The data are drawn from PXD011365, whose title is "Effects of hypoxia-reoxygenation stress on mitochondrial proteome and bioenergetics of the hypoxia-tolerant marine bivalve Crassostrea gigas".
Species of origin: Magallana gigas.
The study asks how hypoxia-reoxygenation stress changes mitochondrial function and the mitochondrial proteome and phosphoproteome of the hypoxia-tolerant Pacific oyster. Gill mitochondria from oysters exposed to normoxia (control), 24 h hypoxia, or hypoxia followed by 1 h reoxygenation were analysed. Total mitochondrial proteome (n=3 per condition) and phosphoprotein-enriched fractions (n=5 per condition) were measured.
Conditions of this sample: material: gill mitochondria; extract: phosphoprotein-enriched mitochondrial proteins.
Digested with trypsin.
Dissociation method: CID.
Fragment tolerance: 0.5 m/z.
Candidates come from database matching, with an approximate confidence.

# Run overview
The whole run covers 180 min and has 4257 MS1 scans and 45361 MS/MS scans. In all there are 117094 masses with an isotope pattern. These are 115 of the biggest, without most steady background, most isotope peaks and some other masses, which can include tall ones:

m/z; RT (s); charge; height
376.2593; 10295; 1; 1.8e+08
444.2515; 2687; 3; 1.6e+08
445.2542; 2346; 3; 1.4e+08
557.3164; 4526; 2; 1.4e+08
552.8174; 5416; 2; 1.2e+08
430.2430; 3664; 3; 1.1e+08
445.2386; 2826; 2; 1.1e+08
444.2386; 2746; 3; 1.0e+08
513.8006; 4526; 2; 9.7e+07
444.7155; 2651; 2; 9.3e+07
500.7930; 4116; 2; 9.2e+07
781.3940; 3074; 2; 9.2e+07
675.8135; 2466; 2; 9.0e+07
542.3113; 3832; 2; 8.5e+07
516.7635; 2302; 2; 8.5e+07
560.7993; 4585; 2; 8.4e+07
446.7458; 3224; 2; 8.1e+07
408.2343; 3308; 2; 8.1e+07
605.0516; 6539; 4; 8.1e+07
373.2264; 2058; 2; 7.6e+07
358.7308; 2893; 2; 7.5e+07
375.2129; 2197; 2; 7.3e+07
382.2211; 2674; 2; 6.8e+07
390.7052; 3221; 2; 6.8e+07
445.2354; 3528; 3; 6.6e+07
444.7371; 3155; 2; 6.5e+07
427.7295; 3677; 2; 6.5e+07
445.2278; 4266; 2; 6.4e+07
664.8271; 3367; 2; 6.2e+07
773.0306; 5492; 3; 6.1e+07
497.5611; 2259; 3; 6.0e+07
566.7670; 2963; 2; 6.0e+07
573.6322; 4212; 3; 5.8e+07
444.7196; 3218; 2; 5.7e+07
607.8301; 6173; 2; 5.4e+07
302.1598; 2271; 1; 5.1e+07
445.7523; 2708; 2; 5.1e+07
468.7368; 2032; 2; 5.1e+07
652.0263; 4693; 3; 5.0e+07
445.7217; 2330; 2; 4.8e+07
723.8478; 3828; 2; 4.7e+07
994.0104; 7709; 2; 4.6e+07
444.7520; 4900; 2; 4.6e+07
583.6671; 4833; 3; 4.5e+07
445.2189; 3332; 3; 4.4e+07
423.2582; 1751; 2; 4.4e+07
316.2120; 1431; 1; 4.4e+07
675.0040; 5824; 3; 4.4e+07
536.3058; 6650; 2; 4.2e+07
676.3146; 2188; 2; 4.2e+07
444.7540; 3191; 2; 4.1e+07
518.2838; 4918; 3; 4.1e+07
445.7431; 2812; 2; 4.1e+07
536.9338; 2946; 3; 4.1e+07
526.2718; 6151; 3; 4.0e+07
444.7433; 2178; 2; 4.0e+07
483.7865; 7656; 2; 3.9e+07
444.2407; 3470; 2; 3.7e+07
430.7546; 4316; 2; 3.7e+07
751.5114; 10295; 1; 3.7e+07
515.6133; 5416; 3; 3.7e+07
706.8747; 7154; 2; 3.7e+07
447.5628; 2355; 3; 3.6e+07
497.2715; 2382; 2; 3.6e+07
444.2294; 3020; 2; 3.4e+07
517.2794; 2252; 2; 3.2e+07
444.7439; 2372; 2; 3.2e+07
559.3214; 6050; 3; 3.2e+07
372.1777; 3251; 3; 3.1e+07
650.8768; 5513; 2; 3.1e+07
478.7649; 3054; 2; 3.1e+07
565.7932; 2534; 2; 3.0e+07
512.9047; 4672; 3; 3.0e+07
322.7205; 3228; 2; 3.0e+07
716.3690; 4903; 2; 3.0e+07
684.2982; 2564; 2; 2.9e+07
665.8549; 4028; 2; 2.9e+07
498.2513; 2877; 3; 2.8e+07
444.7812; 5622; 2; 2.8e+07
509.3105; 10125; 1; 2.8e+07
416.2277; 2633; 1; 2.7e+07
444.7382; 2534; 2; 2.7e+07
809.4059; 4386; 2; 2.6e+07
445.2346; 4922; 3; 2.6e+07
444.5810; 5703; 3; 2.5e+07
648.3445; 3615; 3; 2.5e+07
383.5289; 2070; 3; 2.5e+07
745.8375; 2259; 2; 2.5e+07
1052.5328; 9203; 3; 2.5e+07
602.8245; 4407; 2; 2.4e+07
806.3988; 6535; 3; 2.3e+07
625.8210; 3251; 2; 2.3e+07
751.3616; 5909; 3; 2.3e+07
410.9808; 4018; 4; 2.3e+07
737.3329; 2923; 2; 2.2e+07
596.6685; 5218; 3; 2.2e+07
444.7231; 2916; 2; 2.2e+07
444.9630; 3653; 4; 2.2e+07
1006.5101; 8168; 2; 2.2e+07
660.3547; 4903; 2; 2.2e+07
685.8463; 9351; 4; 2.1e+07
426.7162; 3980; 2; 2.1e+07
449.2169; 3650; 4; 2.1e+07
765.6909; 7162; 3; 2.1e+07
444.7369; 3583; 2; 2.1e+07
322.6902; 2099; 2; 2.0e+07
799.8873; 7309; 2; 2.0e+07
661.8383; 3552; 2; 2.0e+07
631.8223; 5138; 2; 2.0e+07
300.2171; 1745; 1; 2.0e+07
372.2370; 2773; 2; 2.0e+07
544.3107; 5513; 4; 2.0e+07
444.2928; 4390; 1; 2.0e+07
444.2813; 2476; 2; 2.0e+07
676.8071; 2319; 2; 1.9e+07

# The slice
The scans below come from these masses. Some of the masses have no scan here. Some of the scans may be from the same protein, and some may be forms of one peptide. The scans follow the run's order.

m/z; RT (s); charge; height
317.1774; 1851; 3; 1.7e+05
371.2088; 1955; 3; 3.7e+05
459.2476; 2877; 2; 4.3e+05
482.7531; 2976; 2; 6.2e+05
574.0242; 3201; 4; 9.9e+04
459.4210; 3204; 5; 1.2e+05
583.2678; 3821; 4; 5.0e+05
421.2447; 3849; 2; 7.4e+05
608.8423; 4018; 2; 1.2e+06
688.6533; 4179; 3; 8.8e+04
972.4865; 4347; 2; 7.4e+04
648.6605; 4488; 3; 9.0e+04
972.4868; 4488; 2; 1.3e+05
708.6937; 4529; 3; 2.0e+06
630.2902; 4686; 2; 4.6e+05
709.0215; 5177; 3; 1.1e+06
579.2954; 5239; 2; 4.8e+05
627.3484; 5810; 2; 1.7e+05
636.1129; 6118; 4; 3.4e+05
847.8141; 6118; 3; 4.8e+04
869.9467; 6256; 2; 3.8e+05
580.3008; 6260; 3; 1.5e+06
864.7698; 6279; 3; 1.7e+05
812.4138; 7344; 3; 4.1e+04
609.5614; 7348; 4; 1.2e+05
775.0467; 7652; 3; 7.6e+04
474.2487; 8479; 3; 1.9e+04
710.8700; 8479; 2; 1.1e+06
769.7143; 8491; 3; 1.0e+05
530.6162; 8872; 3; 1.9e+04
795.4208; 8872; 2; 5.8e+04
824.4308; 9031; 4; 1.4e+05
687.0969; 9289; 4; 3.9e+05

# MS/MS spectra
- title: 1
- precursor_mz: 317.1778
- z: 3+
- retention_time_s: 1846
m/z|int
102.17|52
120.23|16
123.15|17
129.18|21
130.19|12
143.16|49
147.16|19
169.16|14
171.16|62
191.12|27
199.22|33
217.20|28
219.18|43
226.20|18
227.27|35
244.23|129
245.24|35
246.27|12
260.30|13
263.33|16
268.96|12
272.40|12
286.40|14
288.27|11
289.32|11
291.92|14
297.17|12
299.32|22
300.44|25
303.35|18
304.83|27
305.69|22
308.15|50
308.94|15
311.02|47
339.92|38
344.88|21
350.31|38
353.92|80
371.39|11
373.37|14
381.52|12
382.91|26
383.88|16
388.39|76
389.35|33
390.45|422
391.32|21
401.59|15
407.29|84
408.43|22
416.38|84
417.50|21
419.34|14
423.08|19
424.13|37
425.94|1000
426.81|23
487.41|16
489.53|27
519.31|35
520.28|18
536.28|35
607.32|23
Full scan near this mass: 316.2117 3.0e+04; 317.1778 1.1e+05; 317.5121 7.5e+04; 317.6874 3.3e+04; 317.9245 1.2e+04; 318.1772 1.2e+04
Ions assigned: 143.16 = a2 | 171.16 = b2 | 244.23 = y2 | 390.45 = y6²⁺ | 425.94 = y7²⁺
Rank 1: VAFMKEPK (0.90)
Protein: Ankyrin-2 (CGI_10019530, K1Q086, Magallana gigas)

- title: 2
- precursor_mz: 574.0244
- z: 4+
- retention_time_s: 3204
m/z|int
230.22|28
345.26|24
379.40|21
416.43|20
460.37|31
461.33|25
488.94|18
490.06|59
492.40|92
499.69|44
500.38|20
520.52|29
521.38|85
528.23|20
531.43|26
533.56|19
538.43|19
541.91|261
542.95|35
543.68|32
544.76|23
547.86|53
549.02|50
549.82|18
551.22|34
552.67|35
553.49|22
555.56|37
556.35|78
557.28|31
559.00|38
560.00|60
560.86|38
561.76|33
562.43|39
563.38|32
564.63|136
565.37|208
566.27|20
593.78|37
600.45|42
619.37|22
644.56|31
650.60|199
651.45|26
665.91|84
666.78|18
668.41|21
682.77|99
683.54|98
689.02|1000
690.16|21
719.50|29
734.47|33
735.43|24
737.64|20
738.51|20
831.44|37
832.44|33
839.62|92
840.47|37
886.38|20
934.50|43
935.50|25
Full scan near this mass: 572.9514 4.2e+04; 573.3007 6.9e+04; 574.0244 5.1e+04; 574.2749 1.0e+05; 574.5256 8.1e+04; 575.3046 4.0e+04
Ions assigned: 230.22 = b2 | 345.26 = b3 | 521.38 = y4 | 547.86 = b10²⁺ | 564.63 = y10²⁺ | 600.45 = y11²⁺ | 650.60 = y18³⁺ | 665.91 = y12²⁺ | 682.77 = b13²⁺ or y19-H2O³⁺ | 689.02 = y19³⁺ | 734.47 = y13²⁺ | 839.62 = y15²⁺
Rank 1: TKN(+0.98)GLTPLHMAAQGDHVDC(+57.02)AR (0.95)
Protein: Ankyrin-2 (CGI_10019530, K1Q086, Magallana gigas)

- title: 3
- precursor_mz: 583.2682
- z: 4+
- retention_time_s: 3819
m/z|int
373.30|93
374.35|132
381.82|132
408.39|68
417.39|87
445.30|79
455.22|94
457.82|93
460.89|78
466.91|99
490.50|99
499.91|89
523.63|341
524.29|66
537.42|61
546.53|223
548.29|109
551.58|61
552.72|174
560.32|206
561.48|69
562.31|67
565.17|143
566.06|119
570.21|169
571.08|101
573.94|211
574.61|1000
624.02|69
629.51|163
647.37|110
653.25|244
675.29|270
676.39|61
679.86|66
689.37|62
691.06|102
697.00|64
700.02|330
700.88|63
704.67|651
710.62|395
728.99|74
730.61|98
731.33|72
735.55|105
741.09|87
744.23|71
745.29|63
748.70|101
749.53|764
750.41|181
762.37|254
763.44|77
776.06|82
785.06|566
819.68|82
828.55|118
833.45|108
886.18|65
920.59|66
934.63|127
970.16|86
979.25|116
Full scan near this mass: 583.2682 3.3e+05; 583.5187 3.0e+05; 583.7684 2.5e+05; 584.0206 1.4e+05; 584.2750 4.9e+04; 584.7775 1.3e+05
Ions assigned: 374.35 = y3 | 381.82 = y7²⁺ | 417.39 = y8²⁺ | 445.30 = y4 | 523.63 = y10²⁺ | 560.32 = y5 | 561.48 = y5 M+1 | 653.25 = y17³⁺ or b18³⁺ | 675.29 = y6 | 676.39 = y6 M+1 | 691.06 = b12-H2O²⁺ or y13-H2O²⁺ | 700.02 = y13²⁺ or b12²⁺ | 710.62 = y19³⁺ | 749.53 = b13²⁺ | 762.37 = y7 | 763.44 = y7 M+1 | 776.06 = b14-H2O²⁺ | 785.06 = b14²⁺ | 828.55 = b15²⁺ | 833.45 = y8 | 886.18 = b16²⁺ | 970.16 = b18-H2O²⁺ or y17-H2O²⁺ | 979.25 = y17²⁺ or b18²⁺
Rank 1: SNN(+0.98)GDKWEEHSIVASDDAVQK (0.75); SN(+0.98)NGDKWEEHSIVASDDAVQK (0.20)
Protein: Ankyrin-2 (CGI_10019530, K1Q086, Magallana gigas)

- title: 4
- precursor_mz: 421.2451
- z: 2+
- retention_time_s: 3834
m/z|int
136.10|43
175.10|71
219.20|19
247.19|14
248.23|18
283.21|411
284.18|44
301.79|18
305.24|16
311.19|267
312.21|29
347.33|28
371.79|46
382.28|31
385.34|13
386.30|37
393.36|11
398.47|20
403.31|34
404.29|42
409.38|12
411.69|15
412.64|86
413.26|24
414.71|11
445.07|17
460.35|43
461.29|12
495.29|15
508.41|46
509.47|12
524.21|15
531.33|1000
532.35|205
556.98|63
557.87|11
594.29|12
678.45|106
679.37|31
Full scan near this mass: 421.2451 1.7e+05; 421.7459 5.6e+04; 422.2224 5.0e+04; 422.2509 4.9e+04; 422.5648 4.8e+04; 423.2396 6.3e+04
Ions assigned: 283.21 = a2 | 311.19 = b2 | 347.33 = y3 | 382.28 = b3 | 460.35 = y4 | 461.29 = y4 M+1 | 531.33 = y5 | 532.35 = y5 M+1 | 678.45 = y6 | 679.37 = y6 M+1
Rank 1: YFALVTK (0.99)
Protein: Ankyrin-2 (CGI_10019530, K1Q086, Magallana gigas)

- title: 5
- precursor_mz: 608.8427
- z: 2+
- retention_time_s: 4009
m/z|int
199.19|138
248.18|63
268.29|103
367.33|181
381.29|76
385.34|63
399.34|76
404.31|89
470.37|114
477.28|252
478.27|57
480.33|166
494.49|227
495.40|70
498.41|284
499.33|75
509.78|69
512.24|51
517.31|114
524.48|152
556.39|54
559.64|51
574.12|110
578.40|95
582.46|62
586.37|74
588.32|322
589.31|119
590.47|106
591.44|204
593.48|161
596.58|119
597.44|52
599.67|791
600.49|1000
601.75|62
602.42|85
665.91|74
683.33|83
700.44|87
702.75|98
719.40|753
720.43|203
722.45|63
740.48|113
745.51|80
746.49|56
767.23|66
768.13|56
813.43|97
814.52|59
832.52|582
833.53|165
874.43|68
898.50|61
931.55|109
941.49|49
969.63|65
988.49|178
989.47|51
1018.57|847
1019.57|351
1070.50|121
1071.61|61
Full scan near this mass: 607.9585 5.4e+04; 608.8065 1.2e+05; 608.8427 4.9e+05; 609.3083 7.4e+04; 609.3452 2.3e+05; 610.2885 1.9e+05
Ions assigned: 199.19 = b2 | 248.18 = y2 | 268.29 = b3-H2O | 367.33 = b4-H2O | 385.34 = b4 | 470.37 = a5 | 477.28 = y4 | 478.27 = y4 M+1 | 480.33 = b5-H2O | 498.41 = b5 | 499.33 = b5 M+1 | 509.78 = y9²⁺ | 593.48 = b6-H2O | 599.67 = precursor-H2O²⁺ | 719.40 = y6 | 720.43 = y6 M+1 | 722.45 = b7-H2O | 740.48 = b7 | 832.52 = y7 | 833.53 = y7 M+1 | 931.55 = y8 | 969.63 = b9 | 1018.57 = y9 | 1019.57 = y9 M+1 | 1070.50 = b10 | 1071.61 = b10 M+1
Rank 1: VVSVLLENDTK (0.99)
Protein: Ankyrin-2 (CGI_10019530, K1Q086, Magallana gigas)

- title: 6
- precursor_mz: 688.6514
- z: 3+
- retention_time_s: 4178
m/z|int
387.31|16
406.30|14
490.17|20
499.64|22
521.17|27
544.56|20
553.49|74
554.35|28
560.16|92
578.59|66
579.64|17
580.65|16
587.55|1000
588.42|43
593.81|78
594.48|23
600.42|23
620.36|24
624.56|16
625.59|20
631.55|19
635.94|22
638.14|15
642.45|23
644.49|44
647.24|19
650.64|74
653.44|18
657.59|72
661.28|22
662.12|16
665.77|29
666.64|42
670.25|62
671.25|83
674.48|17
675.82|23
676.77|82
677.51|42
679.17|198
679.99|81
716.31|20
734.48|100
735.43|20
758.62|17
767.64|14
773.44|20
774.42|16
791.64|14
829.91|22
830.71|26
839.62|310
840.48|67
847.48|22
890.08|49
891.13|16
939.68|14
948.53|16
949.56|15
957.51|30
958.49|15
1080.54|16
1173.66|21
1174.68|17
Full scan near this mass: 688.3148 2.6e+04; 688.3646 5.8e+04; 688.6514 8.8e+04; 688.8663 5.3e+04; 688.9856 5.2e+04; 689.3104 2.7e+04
Relative to scan 2, the neutral mass is about 229.14 Da lighter. Shared peaks include that scan's y4, y11²⁺, y12²⁺ and y15²⁺.
Ions assigned: 521.17 = y4 | 560.16 = y15³⁺ | 587.55 = b12-H2O²⁺ or y16-H2O³⁺ | 600.42 = y11²⁺ | 620.36 = y5 | 665.77 = y12²⁺ | 716.31 = b7-H2O | 734.48 = y13²⁺ or b7 | 829.91 = b16²⁺ | 839.62 = y15²⁺ | 847.48 = b8-H2O | 890.08 = y16²⁺
Rank 1: N(+0.98)GLTPLHMAAQGDHVDC(+57.02)AR (0.70)
Protein: Ankyrin-2 (CGI_10019530, K1Q086, Magallana gigas), if the peptide is right

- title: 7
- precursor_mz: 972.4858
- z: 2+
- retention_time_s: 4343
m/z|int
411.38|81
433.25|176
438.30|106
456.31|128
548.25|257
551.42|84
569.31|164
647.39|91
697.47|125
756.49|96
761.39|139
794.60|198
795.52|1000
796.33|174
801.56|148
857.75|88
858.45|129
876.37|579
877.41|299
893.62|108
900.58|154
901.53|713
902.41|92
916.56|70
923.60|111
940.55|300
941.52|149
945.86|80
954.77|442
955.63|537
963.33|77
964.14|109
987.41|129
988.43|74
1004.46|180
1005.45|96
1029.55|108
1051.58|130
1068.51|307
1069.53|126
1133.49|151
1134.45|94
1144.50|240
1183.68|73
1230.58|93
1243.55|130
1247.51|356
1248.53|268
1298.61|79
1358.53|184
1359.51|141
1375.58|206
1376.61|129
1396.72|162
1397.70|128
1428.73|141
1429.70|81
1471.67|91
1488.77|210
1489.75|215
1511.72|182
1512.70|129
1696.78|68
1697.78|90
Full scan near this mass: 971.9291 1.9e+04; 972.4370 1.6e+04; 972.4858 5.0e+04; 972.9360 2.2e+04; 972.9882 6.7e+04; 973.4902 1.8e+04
Ions assigned: 433.25 = y4 | 438.30 = b5-H2O | 456.31 = b5 | 548.25 = y5 | 551.42 = b6-H2O | 569.31 = b6 | 647.39 = y6 | 697.47 = b7 | 761.39 = y7 | 801.56 = y14²⁺ | 876.37 = y8 | 877.41 = y8 M+1 | 893.62 = y16²⁺ | 940.55 = b9 | 941.52 = b9 M+1 | 963.33 = precursor-H2O²⁺ | 987.41 = y9-NH3 | 988.43 = y9-NH3 M+1 | 1004.46 = y9 | 1005.45 = y9 M+1 | 1051.58 = b10-NH3 | 1068.51 = b10 | 1069.53 = b10 M+1 | 1133.49 = y10 | 1134.45 = y10 M+1 | 1183.68 = b11 | 1247.51 = y11 | 1248.53 = y11 M+1 | 1358.53 = y12-NH3 | 1359.51 = y12-NH3 M+1 | 1375.58 = y12 | 1376.61 = y12 M+1 | 1396.72 = b13 | 1397.70 = b13 M+1 | 1471.67 = y13-NH3 | 1488.77 = y13 | 1489.75 = y13 M+1 | 1511.72 = b14 | 1512.70 = b14 M+1 | 1696.78 = b16 | 1697.78 = y15-NH3
Rank 1: SAALLLQNEQN(+0.98)NVDGQTK (0.95)
Protein: Ankyrin-2 (CGI_10019530, K1Q086, Magallana gigas)

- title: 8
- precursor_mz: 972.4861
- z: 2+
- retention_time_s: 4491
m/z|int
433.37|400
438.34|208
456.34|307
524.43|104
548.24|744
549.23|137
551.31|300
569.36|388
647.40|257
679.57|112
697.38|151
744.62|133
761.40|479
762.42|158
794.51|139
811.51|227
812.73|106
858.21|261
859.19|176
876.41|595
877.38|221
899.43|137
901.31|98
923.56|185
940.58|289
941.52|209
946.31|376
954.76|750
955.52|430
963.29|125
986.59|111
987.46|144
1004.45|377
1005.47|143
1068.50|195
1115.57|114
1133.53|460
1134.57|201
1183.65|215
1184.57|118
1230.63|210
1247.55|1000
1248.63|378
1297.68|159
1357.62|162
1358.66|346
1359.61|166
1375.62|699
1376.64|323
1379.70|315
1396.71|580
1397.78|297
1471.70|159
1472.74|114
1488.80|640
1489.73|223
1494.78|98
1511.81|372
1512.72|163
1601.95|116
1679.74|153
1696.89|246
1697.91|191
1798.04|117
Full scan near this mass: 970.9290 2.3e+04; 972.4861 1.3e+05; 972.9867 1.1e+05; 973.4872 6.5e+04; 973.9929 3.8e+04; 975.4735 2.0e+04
Same precursor as scan 7, but 2 min later. Recurring here: that scan's y6, y7, y8, y9, y10, y11, y12 and y13.
Ions assigned: 433.37 = y4 | 438.34 = b5-H2O | 456.34 = b5 | 548.24 = y5 | 549.23 = y5 M+1 | 551.31 = b6-H2O | 569.36 = b6 | 647.40 = y6 | 679.57 = b7-H2O or y12-H2O²⁺ | 697.38 = b7 | 761.40 = y7 | 762.42 = y7 M+1 | 794.51 = b8-NH3 | 811.51 = b8 | 858.21 = y15²⁺ | 876.41 = y8 | 877.38 = y8 M+1 | 923.56 = b9-NH3 | 940.58 = b9 | 941.52 = b9 M+1 | 987.46 = y9-NH3 | 1004.45 = y9 | 1005.47 = y9 M+1 | 1068.50 = b10 | 1115.57 = y10-H2O | 1133.53 = y10 | 1134.57 = y10 M+1 | 1183.65 = b11 | 1184.57 = b11 M+1 | 1230.63 = y11-NH3 | 1247.55 = y11 | 1248.63 = y11 M+1 | 1297.68 = b12 | 1357.62 = y12-H2O | 1375.62 = y12 | 1376.64 = y12 M+1 | 1379.70 = b13-NH3 | 1396.71 = b13 | 1397.78 = b13 M+1 | 1471.70 = y13-NH3 | 1472.74 = y13-NH3 M+1 | 1488.80 = y13 | 1489.73 = y13 M+1 | 1494.78 = b14-NH3 | 1511.81 = b14 | 1512.72 = b14 M+1 | 1679.74 = b16-NH3 | 1696.89 = b16 or y15-H2O
Rank 1: SAALLLQNEQN(+0.98)NVDGQTK (0.90); SAALLLQNEQNN(+0.98)VDGQTK (0.10)
Protein: Ankyrin-2 (CGI_10019530, K1Q086, Magallana gigas)

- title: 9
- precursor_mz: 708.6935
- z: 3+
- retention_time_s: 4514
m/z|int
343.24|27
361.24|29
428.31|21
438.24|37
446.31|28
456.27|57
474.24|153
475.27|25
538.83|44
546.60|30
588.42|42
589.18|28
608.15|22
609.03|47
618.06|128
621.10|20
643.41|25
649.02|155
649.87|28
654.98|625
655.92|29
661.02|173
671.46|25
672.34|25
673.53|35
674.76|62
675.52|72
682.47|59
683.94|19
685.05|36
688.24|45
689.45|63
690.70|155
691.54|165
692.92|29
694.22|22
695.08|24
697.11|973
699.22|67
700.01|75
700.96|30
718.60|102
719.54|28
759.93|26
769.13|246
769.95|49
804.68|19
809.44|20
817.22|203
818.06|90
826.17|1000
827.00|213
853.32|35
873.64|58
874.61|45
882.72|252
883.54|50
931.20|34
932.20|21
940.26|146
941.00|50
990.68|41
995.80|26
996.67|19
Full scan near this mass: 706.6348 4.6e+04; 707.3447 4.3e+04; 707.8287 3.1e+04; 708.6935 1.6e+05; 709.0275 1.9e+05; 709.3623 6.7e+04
Ions assigned: 361.24 = b4 | 474.24 = b5 | 475.27 = b5 M+1 | 618.06 = y12²⁺ | 661.02 = y19³⁺ | 689.45 = b7 | 718.60 = y14²⁺ | 769.13 = y15²⁺ | 826.17 = y16²⁺ | 882.72 = y17²⁺ | 940.26 = y18²⁺ | 990.68 = y19²⁺
Rank 1: GSTDINTSNPNGLNALHLASK (0.90)
Protein: Ankyrin-2 (CGI_10019530, K1Q086, Magallana gigas)

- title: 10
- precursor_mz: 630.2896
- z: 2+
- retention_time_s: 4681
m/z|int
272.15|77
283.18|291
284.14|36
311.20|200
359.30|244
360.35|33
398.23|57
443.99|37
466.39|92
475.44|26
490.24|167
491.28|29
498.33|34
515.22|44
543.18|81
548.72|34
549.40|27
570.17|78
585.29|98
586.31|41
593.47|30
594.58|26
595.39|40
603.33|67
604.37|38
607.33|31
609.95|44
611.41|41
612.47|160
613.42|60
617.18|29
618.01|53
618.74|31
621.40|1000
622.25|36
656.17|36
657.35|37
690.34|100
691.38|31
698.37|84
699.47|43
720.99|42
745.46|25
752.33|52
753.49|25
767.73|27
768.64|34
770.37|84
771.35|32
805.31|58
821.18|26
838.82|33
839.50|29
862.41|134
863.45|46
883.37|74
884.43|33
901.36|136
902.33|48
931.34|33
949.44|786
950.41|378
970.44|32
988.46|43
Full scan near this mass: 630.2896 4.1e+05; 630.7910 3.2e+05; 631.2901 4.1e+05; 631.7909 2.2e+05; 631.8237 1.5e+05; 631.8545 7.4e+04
Ions assigned: 272.15 = y2 | 283.18 = a2 | 311.20 = b2 | 359.30 = y3 | 360.35 = y3 M+1 | 398.23 = b3 | 466.39 = y9-H2O²⁺ | 490.24 = y4 | 491.28 = y4 M+1 | 570.17 = b5 | 585.29 = y5-H2O | 603.33 = y5 | 621.40 = precursor-H2O²⁺ | 657.35 = b6 | 690.34 = y6 | 691.38 = y6 M+1 | 752.33 = b7-H2O | 753.49 = b7-H2O M+1 | 770.37 = b7 | 771.35 = b7 M+1 | 805.31 = y7 | 862.41 = y8 | 863.45 = y8 M+1 | 883.37 = b8-H2O | 884.43 = b8-H2O M+1 | 901.36 = b8 | 902.33 = b8 M+1 | 931.34 = y9-H2O | 949.44 = y9 | 950.41 = y9 M+1 | 970.44 = b9-H2O | 988.46 = b9
Rank 1: YFSGDSLMSPR (0.99)
Protein: Ankyrin-2 (CGI_10019530, K1Q086, Magallana gigas)

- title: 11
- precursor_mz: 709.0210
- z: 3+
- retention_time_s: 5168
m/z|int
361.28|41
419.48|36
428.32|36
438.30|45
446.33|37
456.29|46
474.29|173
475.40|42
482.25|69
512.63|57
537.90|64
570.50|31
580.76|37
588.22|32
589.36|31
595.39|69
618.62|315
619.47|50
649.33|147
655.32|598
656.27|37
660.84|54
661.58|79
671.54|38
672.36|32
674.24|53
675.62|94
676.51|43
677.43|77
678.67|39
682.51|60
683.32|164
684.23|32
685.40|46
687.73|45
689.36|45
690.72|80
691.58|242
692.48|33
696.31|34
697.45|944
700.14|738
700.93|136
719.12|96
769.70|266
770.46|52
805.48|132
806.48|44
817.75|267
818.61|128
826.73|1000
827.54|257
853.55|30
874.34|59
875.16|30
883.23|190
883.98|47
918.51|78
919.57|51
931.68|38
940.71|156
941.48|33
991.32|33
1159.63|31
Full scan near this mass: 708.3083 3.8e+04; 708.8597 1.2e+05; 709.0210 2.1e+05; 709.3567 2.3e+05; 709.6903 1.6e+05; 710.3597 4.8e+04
Against scan 9, the neutral mass is about 0.98 Da heavier. Shared peaks include scan 9's b4, b5, b7 and y18²⁺.
Ions assigned: 361.28 = b4 | 456.29 = b5-H2O | 474.29 = b5 | 475.40 = b5 M+1 | 588.22 = b6 | 618.62 = y12²⁺ | 675.62 = y13²⁺ | 689.36 = b7 | 719.12 = y14²⁺ | 769.70 = y15²⁺ | 817.75 = y16-H2O²⁺ or y16-NH3²⁺ | 826.73 = y16²⁺ | 853.55 = y8 | 883.23 = y17²⁺ | 940.71 = y18²⁺ | 1159.63 = b12
Rank 1: GSTDINTSNPN(+0.98)GLNALHLASK (0.80); GSTDINTSN(+0.98)PNGLNALHLASK (0.05)
Protein: Ankyrin-2 (CGI_10019530, K1Q086, Magallana gigas)

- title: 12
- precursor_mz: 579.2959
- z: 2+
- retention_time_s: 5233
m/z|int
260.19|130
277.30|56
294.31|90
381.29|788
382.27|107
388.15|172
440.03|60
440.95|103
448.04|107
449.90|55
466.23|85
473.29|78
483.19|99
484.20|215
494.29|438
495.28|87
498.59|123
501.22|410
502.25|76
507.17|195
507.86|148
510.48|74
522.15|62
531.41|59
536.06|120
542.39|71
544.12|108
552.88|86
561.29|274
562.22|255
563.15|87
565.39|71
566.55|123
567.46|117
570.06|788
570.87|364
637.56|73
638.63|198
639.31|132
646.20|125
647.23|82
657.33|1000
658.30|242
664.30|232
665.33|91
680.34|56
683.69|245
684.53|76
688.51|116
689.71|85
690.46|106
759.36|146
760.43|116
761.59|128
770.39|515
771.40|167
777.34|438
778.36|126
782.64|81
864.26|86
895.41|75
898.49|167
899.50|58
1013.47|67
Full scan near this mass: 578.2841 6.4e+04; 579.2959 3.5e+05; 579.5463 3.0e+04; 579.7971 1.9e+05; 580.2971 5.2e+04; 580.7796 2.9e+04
Ions assigned: 260.19 = b3 | 294.31 = y2 | 381.29 = y3 | 382.27 = y3 M+1 | 388.15 = b4 | 449.90 = y7²⁺ | 473.29 = a5 | 483.19 = b5-H2O | 484.20 = b5-NH3 | 494.29 = y4 | 495.28 = y4 M+1 | 501.22 = b5 | 502.25 = b5 M+1 | 536.06 = y9²⁺ | 570.06 = precursor-H2O²⁺ | 639.31 = y5-H2O | 646.20 = b6-H2O | 657.33 = y5 | 658.30 = y5 M+1 | 664.30 = b6 | 665.33 = b6 M+1 | 759.36 = b7-H2O | 770.39 = y6 | 771.40 = y6 M+1 | 777.34 = b7 | 778.36 = b7 M+1 | 864.26 = b8 | 898.49 = y7 | 899.50 = y7 M+1 | 1013.47 = y8
Rank 1: SGDQLYISFK (0.99)
Protein: Ankyrin-2 (CGI_10019530, K1Q086, Magallana gigas)

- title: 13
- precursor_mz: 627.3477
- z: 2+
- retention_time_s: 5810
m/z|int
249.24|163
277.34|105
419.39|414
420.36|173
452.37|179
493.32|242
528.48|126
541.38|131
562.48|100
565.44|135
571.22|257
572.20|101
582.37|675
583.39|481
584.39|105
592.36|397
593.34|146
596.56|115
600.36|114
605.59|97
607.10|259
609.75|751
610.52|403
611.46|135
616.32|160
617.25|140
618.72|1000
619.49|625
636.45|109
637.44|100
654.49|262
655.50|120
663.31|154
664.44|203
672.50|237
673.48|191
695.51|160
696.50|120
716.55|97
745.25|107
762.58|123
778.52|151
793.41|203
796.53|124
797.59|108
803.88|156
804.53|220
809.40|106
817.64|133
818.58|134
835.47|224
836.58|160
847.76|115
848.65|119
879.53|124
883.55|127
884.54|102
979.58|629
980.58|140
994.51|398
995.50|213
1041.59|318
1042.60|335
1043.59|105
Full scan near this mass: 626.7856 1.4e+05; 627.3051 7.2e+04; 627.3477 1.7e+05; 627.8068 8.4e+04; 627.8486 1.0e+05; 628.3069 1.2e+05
Ions assigned: 419.39 = y3 | 541.38 = b6-H2O | 582.37 = y4 | 618.72 = precursor-H2O²⁺ | 654.49 = b7-H2O | 655.50 = b7-H2O M+1 | 672.50 = b7 | 695.51 = y5 | 778.52 = y6-H2O | 796.53 = y6 | 835.47 = b8 | 883.55 = y7 | 1041.59 = y9
Rank 1: VISASTLYPFR (0.99)
Protein: L-ascorbate oxidase (A0A8W8HTA6, Magallana gigas)

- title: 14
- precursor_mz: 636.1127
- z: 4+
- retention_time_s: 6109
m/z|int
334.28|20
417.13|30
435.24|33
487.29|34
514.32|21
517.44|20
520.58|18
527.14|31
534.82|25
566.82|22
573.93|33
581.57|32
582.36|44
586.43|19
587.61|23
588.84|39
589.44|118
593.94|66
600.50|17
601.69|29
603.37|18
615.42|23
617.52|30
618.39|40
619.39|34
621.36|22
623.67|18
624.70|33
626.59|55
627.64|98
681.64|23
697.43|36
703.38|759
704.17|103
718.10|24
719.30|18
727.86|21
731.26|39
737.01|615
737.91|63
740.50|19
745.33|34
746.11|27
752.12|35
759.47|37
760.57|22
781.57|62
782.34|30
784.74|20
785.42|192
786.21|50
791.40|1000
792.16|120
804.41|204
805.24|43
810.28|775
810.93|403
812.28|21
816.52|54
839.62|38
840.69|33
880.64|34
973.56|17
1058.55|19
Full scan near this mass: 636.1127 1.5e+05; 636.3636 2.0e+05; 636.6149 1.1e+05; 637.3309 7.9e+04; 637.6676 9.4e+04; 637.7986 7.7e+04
Ions assigned: 334.28 = b3 | 435.24 = b4 | 514.32 = b5-H2O | 627.64 = y17-NH3³⁺ or b6-H2O | 681.64 = y12²⁺ | 703.38 = y19³⁺ | 737.01 = y20³⁺ | 791.40 = y21³⁺ | 804.41 = y22-H2O³⁺ | 810.28 = y22³⁺ | 816.52 = y15²⁺ | 880.64 = y16²⁺
Rank 1: LGYTPLHQAAQQGHVQVINLLLK (0.99)
Protein: Ankyrin-2 (CGI_10019530, K1Q086, Magallana gigas)

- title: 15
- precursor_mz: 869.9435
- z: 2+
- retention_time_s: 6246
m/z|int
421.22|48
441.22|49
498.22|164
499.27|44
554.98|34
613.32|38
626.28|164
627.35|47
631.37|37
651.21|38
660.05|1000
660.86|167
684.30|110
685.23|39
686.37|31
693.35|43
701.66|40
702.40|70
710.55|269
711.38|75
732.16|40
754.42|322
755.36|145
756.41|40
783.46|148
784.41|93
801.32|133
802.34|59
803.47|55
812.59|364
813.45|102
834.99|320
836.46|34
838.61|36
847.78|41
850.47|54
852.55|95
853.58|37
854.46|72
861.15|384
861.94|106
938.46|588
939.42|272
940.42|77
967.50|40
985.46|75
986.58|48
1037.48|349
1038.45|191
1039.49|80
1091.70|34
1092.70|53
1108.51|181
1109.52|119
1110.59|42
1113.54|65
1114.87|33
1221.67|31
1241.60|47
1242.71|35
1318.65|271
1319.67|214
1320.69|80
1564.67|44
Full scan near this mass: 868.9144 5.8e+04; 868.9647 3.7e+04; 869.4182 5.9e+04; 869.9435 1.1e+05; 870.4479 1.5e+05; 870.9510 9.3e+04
Ions assigned: 421.22 = b4 | 441.22 = y3 | 498.22 = y4 | 499.27 = y4 M+1 | 554.98 = y10²⁺ | 613.32 = b6-H2O | 626.28 = y5 | 627.35 = y5 M+1 | 631.37 = b6 | 660.05 = y12²⁺ | 684.30 = b7-H2O | 685.23 = b7-H2O M+1 | 702.40 = b7 | 710.55 = y13²⁺ | 754.42 = y6 | 755.36 = y6 M+1 | 783.46 = b8-H2O | 784.41 = b8-H2O M+1 | 801.32 = b8 | 802.34 = b8 M+1 | 812.59 = y15²⁺ | 850.47 = y7-NH3 | 854.46 = b9-H2O | 861.15 = precursor-H2O²⁺ | 938.46 = y8 | 939.42 = y8 M+1 | 967.50 = b10-H2O | 985.46 = b10 | 986.58 = b10 M+1 | 1037.48 = y9 | 1038.45 = y9 M+1 | 1108.51 = y10 | 1109.52 = y10 M+1 | 1113.54 = b11 | 1221.67 = y11 | 1241.60 = b12 | 1242.71 = b12 M+1 | 1318.65 = y12 | 1319.67 = y12 M+1 | 1564.67 = b15
Rank 1: DGFTPLAVALQQGHER (0.99)
Protein: Ankyrin-2 (CGI_10019530, K1Q086, Magallana gigas)

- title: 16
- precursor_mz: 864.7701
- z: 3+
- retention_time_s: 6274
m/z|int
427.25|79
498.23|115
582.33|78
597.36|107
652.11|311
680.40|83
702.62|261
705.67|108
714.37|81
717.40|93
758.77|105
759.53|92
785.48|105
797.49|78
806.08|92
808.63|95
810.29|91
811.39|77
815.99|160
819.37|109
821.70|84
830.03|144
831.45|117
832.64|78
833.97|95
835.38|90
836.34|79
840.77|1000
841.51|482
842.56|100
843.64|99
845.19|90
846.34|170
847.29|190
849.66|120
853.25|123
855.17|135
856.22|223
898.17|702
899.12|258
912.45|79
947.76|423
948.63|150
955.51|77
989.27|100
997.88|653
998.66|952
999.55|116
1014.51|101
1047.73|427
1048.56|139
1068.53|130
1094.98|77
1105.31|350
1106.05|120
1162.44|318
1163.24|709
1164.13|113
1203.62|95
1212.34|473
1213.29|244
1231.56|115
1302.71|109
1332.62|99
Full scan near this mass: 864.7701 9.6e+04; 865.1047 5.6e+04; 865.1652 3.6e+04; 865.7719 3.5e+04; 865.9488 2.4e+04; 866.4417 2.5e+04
Ions assigned: 498.23 = b5 | 597.36 = b6 | 652.11 = y12²⁺ | 680.40 = b7-H2O | 702.62 = y13²⁺ | 714.37 = y6 | 758.77 = y14²⁺ | 785.48 = y7 | 797.49 = b8 | 808.63 = y22³⁺ | 815.99 = b23³⁺ | 819.37 = b15²⁺ | 840.77 = y15²⁺ or y23³⁺ | 856.22 = y8 | 898.17 = y16²⁺ | 912.45 = b9 | 947.76 = y17²⁺ | 955.51 = y9 | 997.88 = y18²⁺ | 1047.73 = y19²⁺ | 1105.31 = y20²⁺ | 1162.44 = y21²⁺ | 1212.34 = y22²⁺ | 1302.71 = y12
Rank 1: APVDDVTVDYLTPLHVAAHC(+57.02)GNVK as its M+1 isotope (0.99)
Protein: Ankyrin-2 (CGI_10019530, K1Q086, Magallana gigas)

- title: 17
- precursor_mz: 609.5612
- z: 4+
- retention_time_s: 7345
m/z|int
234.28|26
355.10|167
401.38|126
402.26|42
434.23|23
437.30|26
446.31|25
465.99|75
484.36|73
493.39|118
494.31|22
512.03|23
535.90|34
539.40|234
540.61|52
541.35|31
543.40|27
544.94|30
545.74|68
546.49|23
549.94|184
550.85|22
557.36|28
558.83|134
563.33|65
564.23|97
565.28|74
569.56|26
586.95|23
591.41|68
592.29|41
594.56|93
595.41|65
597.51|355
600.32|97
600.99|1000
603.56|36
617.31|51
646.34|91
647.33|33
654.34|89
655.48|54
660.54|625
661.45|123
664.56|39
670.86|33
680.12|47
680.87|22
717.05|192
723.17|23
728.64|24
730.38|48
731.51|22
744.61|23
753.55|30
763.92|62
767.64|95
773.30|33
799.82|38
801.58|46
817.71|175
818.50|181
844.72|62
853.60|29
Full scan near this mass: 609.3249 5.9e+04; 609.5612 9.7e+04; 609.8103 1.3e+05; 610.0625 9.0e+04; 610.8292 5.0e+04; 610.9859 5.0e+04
Ions assigned: 234.28 = y2 | 401.38 = b7²⁺ | 434.23 = y4 | 539.40 = y10²⁺ | 558.83 = b10²⁺ | 597.51 = b16³⁺ | 600.32 = b5-NH3 | 617.31 = b5 | 646.34 = y6 | 647.33 = y6 M+1 | 660.54 = y12²⁺ | 717.05 = y13²⁺ | 730.38 = b6 | 731.51 = b6 M+1 | 767.64 = y14²⁺ | 817.71 = b15²⁺
Rank 1: KNQMDIATTLLEFGARPDAESK (0.99)
Protein: Ankyrin-2 (CGI_10019530, K1Q086, Magallana gigas)

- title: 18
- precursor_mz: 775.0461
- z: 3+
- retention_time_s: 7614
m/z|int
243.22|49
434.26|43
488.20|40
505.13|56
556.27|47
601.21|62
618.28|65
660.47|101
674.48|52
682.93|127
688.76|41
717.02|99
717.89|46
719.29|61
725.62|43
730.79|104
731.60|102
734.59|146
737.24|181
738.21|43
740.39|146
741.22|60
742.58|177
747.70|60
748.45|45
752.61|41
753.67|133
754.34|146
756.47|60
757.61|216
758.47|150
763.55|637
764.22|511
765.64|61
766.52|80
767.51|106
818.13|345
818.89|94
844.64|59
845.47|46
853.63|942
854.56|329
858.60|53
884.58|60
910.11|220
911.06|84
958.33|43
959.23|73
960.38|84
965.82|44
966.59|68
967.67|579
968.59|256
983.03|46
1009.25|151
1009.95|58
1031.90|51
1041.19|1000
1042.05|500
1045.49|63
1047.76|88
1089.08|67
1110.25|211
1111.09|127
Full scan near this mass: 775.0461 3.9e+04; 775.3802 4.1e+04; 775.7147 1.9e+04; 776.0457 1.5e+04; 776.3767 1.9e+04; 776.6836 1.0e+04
Relative to scan 17, the neutral mass is about 112.10 Da lighter. Recurring here: that scan's y4, y12²⁺ and y14²⁺. Shifted by that mass: scan 17's b5 to 505.13 (b4 here), b6 to 618.28 (b5 here).
Ions assigned: 243.22 = b2 | 434.26 = y4 | 488.20 = b4-NH3 | 505.13 = b4 | 618.28 = b5 | 660.47 = y12²⁺ | 717.02 = y13²⁺ or b13-H2O²⁺ | 737.24 = y20³⁺ | 767.51 = y14²⁺ | 818.13 = y15²⁺ | 853.63 = y16²⁺ | 910.11 = y17²⁺ | 967.67 = y18²⁺ | 1041.19 = y19²⁺ | 1045.49 = b19²⁺ | 1089.08 = b20²⁺
Rank 1: NQM(+15.99)DIATTLLEFGARPDAESK (0.99)
Protein: Ankyrin-2 (CGI_10019530, K1Q086, Magallana gigas)

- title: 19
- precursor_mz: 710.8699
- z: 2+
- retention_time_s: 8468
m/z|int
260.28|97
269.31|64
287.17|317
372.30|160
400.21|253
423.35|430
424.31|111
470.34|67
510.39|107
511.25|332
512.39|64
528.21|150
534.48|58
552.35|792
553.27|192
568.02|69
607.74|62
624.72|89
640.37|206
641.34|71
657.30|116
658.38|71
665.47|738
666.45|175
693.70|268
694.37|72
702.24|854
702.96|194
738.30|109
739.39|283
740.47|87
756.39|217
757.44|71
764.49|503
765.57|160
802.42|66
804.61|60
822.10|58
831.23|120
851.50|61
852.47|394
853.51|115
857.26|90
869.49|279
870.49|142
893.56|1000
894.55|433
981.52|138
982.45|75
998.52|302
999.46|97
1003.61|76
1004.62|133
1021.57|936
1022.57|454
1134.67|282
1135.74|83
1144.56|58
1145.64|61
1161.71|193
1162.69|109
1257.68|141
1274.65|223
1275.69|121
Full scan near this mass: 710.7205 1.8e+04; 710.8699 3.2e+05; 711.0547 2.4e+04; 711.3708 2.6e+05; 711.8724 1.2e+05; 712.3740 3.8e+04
Ions assigned: 260.28 = y2 | 269.31 = b3-H2O | 287.17 = b3 | 372.30 = a4 | 400.21 = b4 | 423.35 = y3 | 424.31 = y3 M+1 | 510.39 = b5-H2O | 511.25 = b5-NH3 or y8²⁺ | 528.21 = b5 | 534.48 = y4-H2O | 552.35 = y4 | 553.27 = y4 M+1 | 568.02 = y9²⁺ | 640.37 = b6-NH3 | 641.34 = b6-NH3 M+1 | 657.30 = b6 | 665.47 = y5 | 666.45 = y5 M+1 | 702.24 = precursor-H2O²⁺ | 738.30 = b7-H2O | 739.39 = b7-NH3 | 740.47 = b7-NH3 M+1 | 756.39 = b7 | 757.44 = b7 M+1 | 764.49 = y6 | 765.57 = y6 M+1 | 851.50 = b8-H2O | 852.47 = b8-NH3 | 853.51 = b8-NH3 M+1 | 869.49 = b8 | 870.49 = b8 M+1 | 893.56 = y7 | 894.55 = y7 M+1 | 981.52 = b9-NH3 | 982.45 = b9-NH3 M+1 | 998.52 = b9 | 999.46 = b9 M+1 | 1003.61 = y8-H2O | 1004.62 = y8-NH3 | 1021.57 = y8 | 1022.57 = y8 M+1 | 1134.67 = y9 | 1135.74 = y9 M+1 | 1144.56 = b10-NH3 | 1161.71 = b10 | 1162.69 = b10 M+1 | 1257.68 = b11-NH3 | 1274.65 = b11 | 1275.69 = b11 M+1
Rank 1: DGNLQEVLEYLK (0.99)
Protein: Ankyrin-2 (CGI_10019530, K1Q086, Magallana gigas)

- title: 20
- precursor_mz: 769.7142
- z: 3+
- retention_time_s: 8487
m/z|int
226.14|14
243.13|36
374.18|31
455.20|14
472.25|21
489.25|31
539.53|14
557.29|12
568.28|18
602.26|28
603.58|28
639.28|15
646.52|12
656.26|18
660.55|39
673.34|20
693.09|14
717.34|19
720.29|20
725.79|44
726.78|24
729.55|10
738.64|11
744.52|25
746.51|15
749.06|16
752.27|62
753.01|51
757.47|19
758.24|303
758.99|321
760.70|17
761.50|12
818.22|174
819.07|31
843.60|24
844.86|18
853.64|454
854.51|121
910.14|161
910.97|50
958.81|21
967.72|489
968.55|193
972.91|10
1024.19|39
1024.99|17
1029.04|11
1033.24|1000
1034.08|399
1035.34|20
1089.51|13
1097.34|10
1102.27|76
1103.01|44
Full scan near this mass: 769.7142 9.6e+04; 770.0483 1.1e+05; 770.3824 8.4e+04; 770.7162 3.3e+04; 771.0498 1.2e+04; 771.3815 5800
Compared with scan 18, this peptide measures about 16.00 Da lighter. Recurring here: scan 18's b2, y12²⁺, y15²⁺, y16²⁺, y17²⁺ and y18²⁺. Shifted by that mass, divided by the ion's charge: that scan's b4 to 489.25, b5 to 602.26, y19²⁺ to 1033.24.
Ions assigned: 243.13 = b2 | 374.18 = b3 | 472.25 = b4-NH3 | 489.25 = b4 | 602.26 = b5 | 660.55 = y12²⁺ | 744.52 = b14-H2O²⁺ | 818.22 = y15²⁺ | 853.64 = y16²⁺ | 910.14 = y17²⁺ | 967.72 = y18²⁺ | 1024.19 = y19-H2O²⁺ | 1033.24 = y19²⁺
Rank 1: NQMDIATTLLEFGARPDAESK (0.99)
Protein: Ankyrin-2 (CGI_10019530, K1Q086, Magallana gigas)

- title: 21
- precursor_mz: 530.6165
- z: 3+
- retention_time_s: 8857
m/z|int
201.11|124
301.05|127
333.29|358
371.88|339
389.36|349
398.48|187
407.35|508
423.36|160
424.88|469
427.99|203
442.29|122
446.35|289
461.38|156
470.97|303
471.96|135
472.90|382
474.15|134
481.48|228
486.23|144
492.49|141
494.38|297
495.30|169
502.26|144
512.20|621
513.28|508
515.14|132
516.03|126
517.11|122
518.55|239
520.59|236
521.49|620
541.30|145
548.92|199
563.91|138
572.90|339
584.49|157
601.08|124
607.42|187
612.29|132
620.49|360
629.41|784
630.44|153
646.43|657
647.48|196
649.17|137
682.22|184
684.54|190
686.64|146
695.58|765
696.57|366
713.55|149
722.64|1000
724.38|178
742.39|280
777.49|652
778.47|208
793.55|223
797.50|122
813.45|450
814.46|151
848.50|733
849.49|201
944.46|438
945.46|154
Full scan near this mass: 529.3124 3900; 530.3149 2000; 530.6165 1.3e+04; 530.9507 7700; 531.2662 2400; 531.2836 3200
Ions assigned: 201.11 = b2 | 333.29 = y2 | 371.88 = b7²⁺ | 389.36 = y6²⁺ | 407.35 = b8²⁺ | 424.88 = y7²⁺ | 446.35 = y3 | 472.90 = b9²⁺ | 481.48 = y8²⁺ | 541.30 = b5-NH3 | 563.91 = b11-H2O²⁺ | 572.90 = b11²⁺ | 612.29 = b6-NH3 | 620.49 = b12-H2O²⁺ | 629.41 = b12²⁺ or b6 | 646.43 = y5 | 647.48 = y5 M+1 | 695.58 = y12²⁺ | 713.55 = b13-H2O²⁺ | 722.64 = b13²⁺ | 724.38 = b7-H2O | 742.39 = b7 | 777.49 = y6 | 778.47 = y6 M+1 | 813.45 = b8 | 814.46 = b8 M+1 | 848.50 = y7 | 849.49 = y7 M+1 | 944.46 = b9 | 945.46 = b9 M+1
Rank 1: TVNDQALAMLSLWK (0.99)
Protein: Ankyrin-2 (CGI_10019530, K1Q086, Magallana gigas)

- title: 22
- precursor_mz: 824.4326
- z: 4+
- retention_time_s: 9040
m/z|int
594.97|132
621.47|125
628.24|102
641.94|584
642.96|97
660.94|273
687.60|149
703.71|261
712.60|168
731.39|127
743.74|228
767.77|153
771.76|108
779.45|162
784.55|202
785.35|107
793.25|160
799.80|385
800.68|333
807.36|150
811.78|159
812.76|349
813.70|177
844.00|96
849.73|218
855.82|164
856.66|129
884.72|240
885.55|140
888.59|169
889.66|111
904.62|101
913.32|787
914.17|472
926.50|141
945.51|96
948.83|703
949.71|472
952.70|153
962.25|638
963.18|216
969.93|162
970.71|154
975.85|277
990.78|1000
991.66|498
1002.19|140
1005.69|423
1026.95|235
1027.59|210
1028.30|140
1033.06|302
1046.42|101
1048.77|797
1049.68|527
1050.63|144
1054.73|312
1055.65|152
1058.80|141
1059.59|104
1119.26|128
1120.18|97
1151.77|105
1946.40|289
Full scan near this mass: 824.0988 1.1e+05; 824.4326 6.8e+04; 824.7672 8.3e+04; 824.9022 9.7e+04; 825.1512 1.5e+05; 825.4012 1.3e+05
Ions assigned: 621.47 = b12²⁺ | 628.24 = y11²⁺ or a6 | 771.76 = b14²⁺ | 969.93 = y17²⁺ or b18²⁺ | 1027.59 = y18²⁺
Rank 1: INLSEVADTLKGDWVILATQ(+0.98)LDISGDEIHK (0.40); IN(+0.98)LSEVADTLKGDWVILATQLDISGDEIHK (0.25)
Protein: Ankyrin-2 (CGI_10019530, K1Q086, Magallana gigas), if the peptide is right

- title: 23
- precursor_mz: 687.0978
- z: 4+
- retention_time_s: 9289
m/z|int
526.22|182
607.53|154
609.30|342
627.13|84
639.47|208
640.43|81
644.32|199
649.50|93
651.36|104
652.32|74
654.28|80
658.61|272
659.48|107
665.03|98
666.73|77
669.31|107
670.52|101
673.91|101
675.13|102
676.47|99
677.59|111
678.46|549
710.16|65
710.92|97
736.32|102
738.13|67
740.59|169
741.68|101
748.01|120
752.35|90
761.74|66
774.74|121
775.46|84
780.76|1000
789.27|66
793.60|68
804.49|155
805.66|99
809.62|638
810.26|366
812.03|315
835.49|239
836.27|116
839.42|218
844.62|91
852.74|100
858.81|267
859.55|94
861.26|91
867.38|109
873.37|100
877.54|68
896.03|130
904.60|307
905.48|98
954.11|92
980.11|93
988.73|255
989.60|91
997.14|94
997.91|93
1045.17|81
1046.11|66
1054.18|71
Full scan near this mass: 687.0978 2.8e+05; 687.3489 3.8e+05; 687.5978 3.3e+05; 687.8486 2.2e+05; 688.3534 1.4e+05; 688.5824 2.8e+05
Ions assigned: 526.22 = y4 | 639.47 = y5 | 640.43 = y5 M+1 | 736.32 = b7-H2O | 752.35 = y6 | 809.62 = y22³⁺ | 839.42 = y7 | 867.38 = b8 | 877.54 = y24³⁺ | 904.60 = y16²⁺ or b17²⁺ | 954.11 = b18²⁺ | 1054.18 = b20²⁺
Rank 1: N(+0.98)GFSPLHLAAQEGHTDMVSLLLEHK (0.85)
Protein: Ankyrin-2 (CGI_10019530, K1Q086, Magallana gigas)

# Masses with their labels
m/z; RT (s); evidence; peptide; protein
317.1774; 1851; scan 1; VAFMKEPK; Ankyrin-2 (K1Q086)
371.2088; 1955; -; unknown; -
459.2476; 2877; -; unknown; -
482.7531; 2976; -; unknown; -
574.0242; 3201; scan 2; TKN(+0.98)GLTPLHMAAQGDHVDC(+57.02)AR; Ankyrin-2 (K1Q086)
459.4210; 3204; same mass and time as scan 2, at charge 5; TKN(+0.98)GLTPLHMAAQGDHVDC(+57.02)AR; Ankyrin-2 (K1Q086)
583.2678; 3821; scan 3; SNN(+0.98)GDKWEEHSIVASDDAVQK (site uncertain); Ankyrin-2 (K1Q086)
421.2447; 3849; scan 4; YFALVTK; Ankyrin-2 (K1Q086)
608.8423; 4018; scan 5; VVSVLLENDTK; Ankyrin-2 (K1Q086)
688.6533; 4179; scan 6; N(+0.98)GLTPLHMAAQGDHVDC(+57.02)AR (uncertain); Ankyrin-2 (K1Q086), if the peptide is right
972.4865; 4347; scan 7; SAALLLQNEQN(+0.98)NVDGQTK; Ankyrin-2 (K1Q086)
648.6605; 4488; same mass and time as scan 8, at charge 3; SAALLLQNEQN(+0.98)NVDGQTK (site uncertain); Ankyrin-2 (K1Q086)
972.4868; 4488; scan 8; SAALLLQNEQN(+0.98)NVDGQTK (site uncertain); Ankyrin-2 (K1Q086)
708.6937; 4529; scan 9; GSTDINTSNPNGLNALHLASK; Ankyrin-2 (K1Q086)
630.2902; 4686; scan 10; YFSGDSLMSPR; Ankyrin-2 (K1Q086)
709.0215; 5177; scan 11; GSTDINTSNPN(+0.98)GLNALHLASK (site uncertain); Ankyrin-2 (K1Q086)
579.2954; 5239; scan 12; SGDQLYISFK; Ankyrin-2 (K1Q086)
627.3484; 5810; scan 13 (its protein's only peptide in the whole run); VISASTLYPFR; L-ascorbate oxidase (A0A8W8HTA6) (rests on one peptide)
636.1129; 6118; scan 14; LGYTPLHQAAQQGHVQVINLLLK; Ankyrin-2 (K1Q086)
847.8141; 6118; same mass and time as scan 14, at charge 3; LGYTPLHQAAQQGHVQVINLLLK; Ankyrin-2 (K1Q086)
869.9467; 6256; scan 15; DGFTPLAVALQQGHER; Ankyrin-2 (K1Q086)
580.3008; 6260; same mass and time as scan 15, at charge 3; DGFTPLAVALQQGHER; Ankyrin-2 (K1Q086)
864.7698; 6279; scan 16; APVDDVTVDYLTPLHVAAHC(+57.02)GNVK as its M+1 isotope; Ankyrin-2 (K1Q086)
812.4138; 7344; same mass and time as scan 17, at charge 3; KNQMDIATTLLEFGARPDAESK; Ankyrin-2 (K1Q086)
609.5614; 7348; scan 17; KNQMDIATTLLEFGARPDAESK; Ankyrin-2 (K1Q086)
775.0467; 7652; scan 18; NQM(+15.99)DIATTLLEFGARPDAESK; Ankyrin-2 (K1Q086)
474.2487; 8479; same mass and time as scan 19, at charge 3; DGNLQEVLEYLK; Ankyrin-2 (K1Q086)
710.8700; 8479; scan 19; DGNLQEVLEYLK; Ankyrin-2 (K1Q086)
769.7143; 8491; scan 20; NQMDIATTLLEFGARPDAESK; Ankyrin-2 (K1Q086)
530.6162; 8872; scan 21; TVNDQALAMLSLWK; Ankyrin-2 (K1Q086)
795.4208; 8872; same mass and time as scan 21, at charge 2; TVNDQALAMLSLWK; Ankyrin-2 (K1Q086)
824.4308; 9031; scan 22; INLSEVADTLKGDWVILATQ(+0.98)LDISGDEIHK (only a guess); Ankyrin-2 (K1Q086), if the peptide is right
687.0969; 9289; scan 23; N(+0.98)GFSPLHLAAQEGHTDMVSLLLEHK; Ankyrin-2 (K1Q086)

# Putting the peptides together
- Scans 1, 2, 3, 4, 5, 7, 8, 9, 10, 11, 12, 14, 15, 16, 17, 18, 19, 20, 21 and 23: 17 peptides of Ankyrin-2 (CGI_10019530, K1Q086, Magallana gigas). These scans cover residues 49-81, 170-196, 215-232, 330-350, 357-380, 640-686, 761-783, 1026-1036, 1321-1341, 1372-1378, 1617-1626, 1650-1657 and 1753-1766 of its 2733 residues. Scans 6 and 22 may belong here too.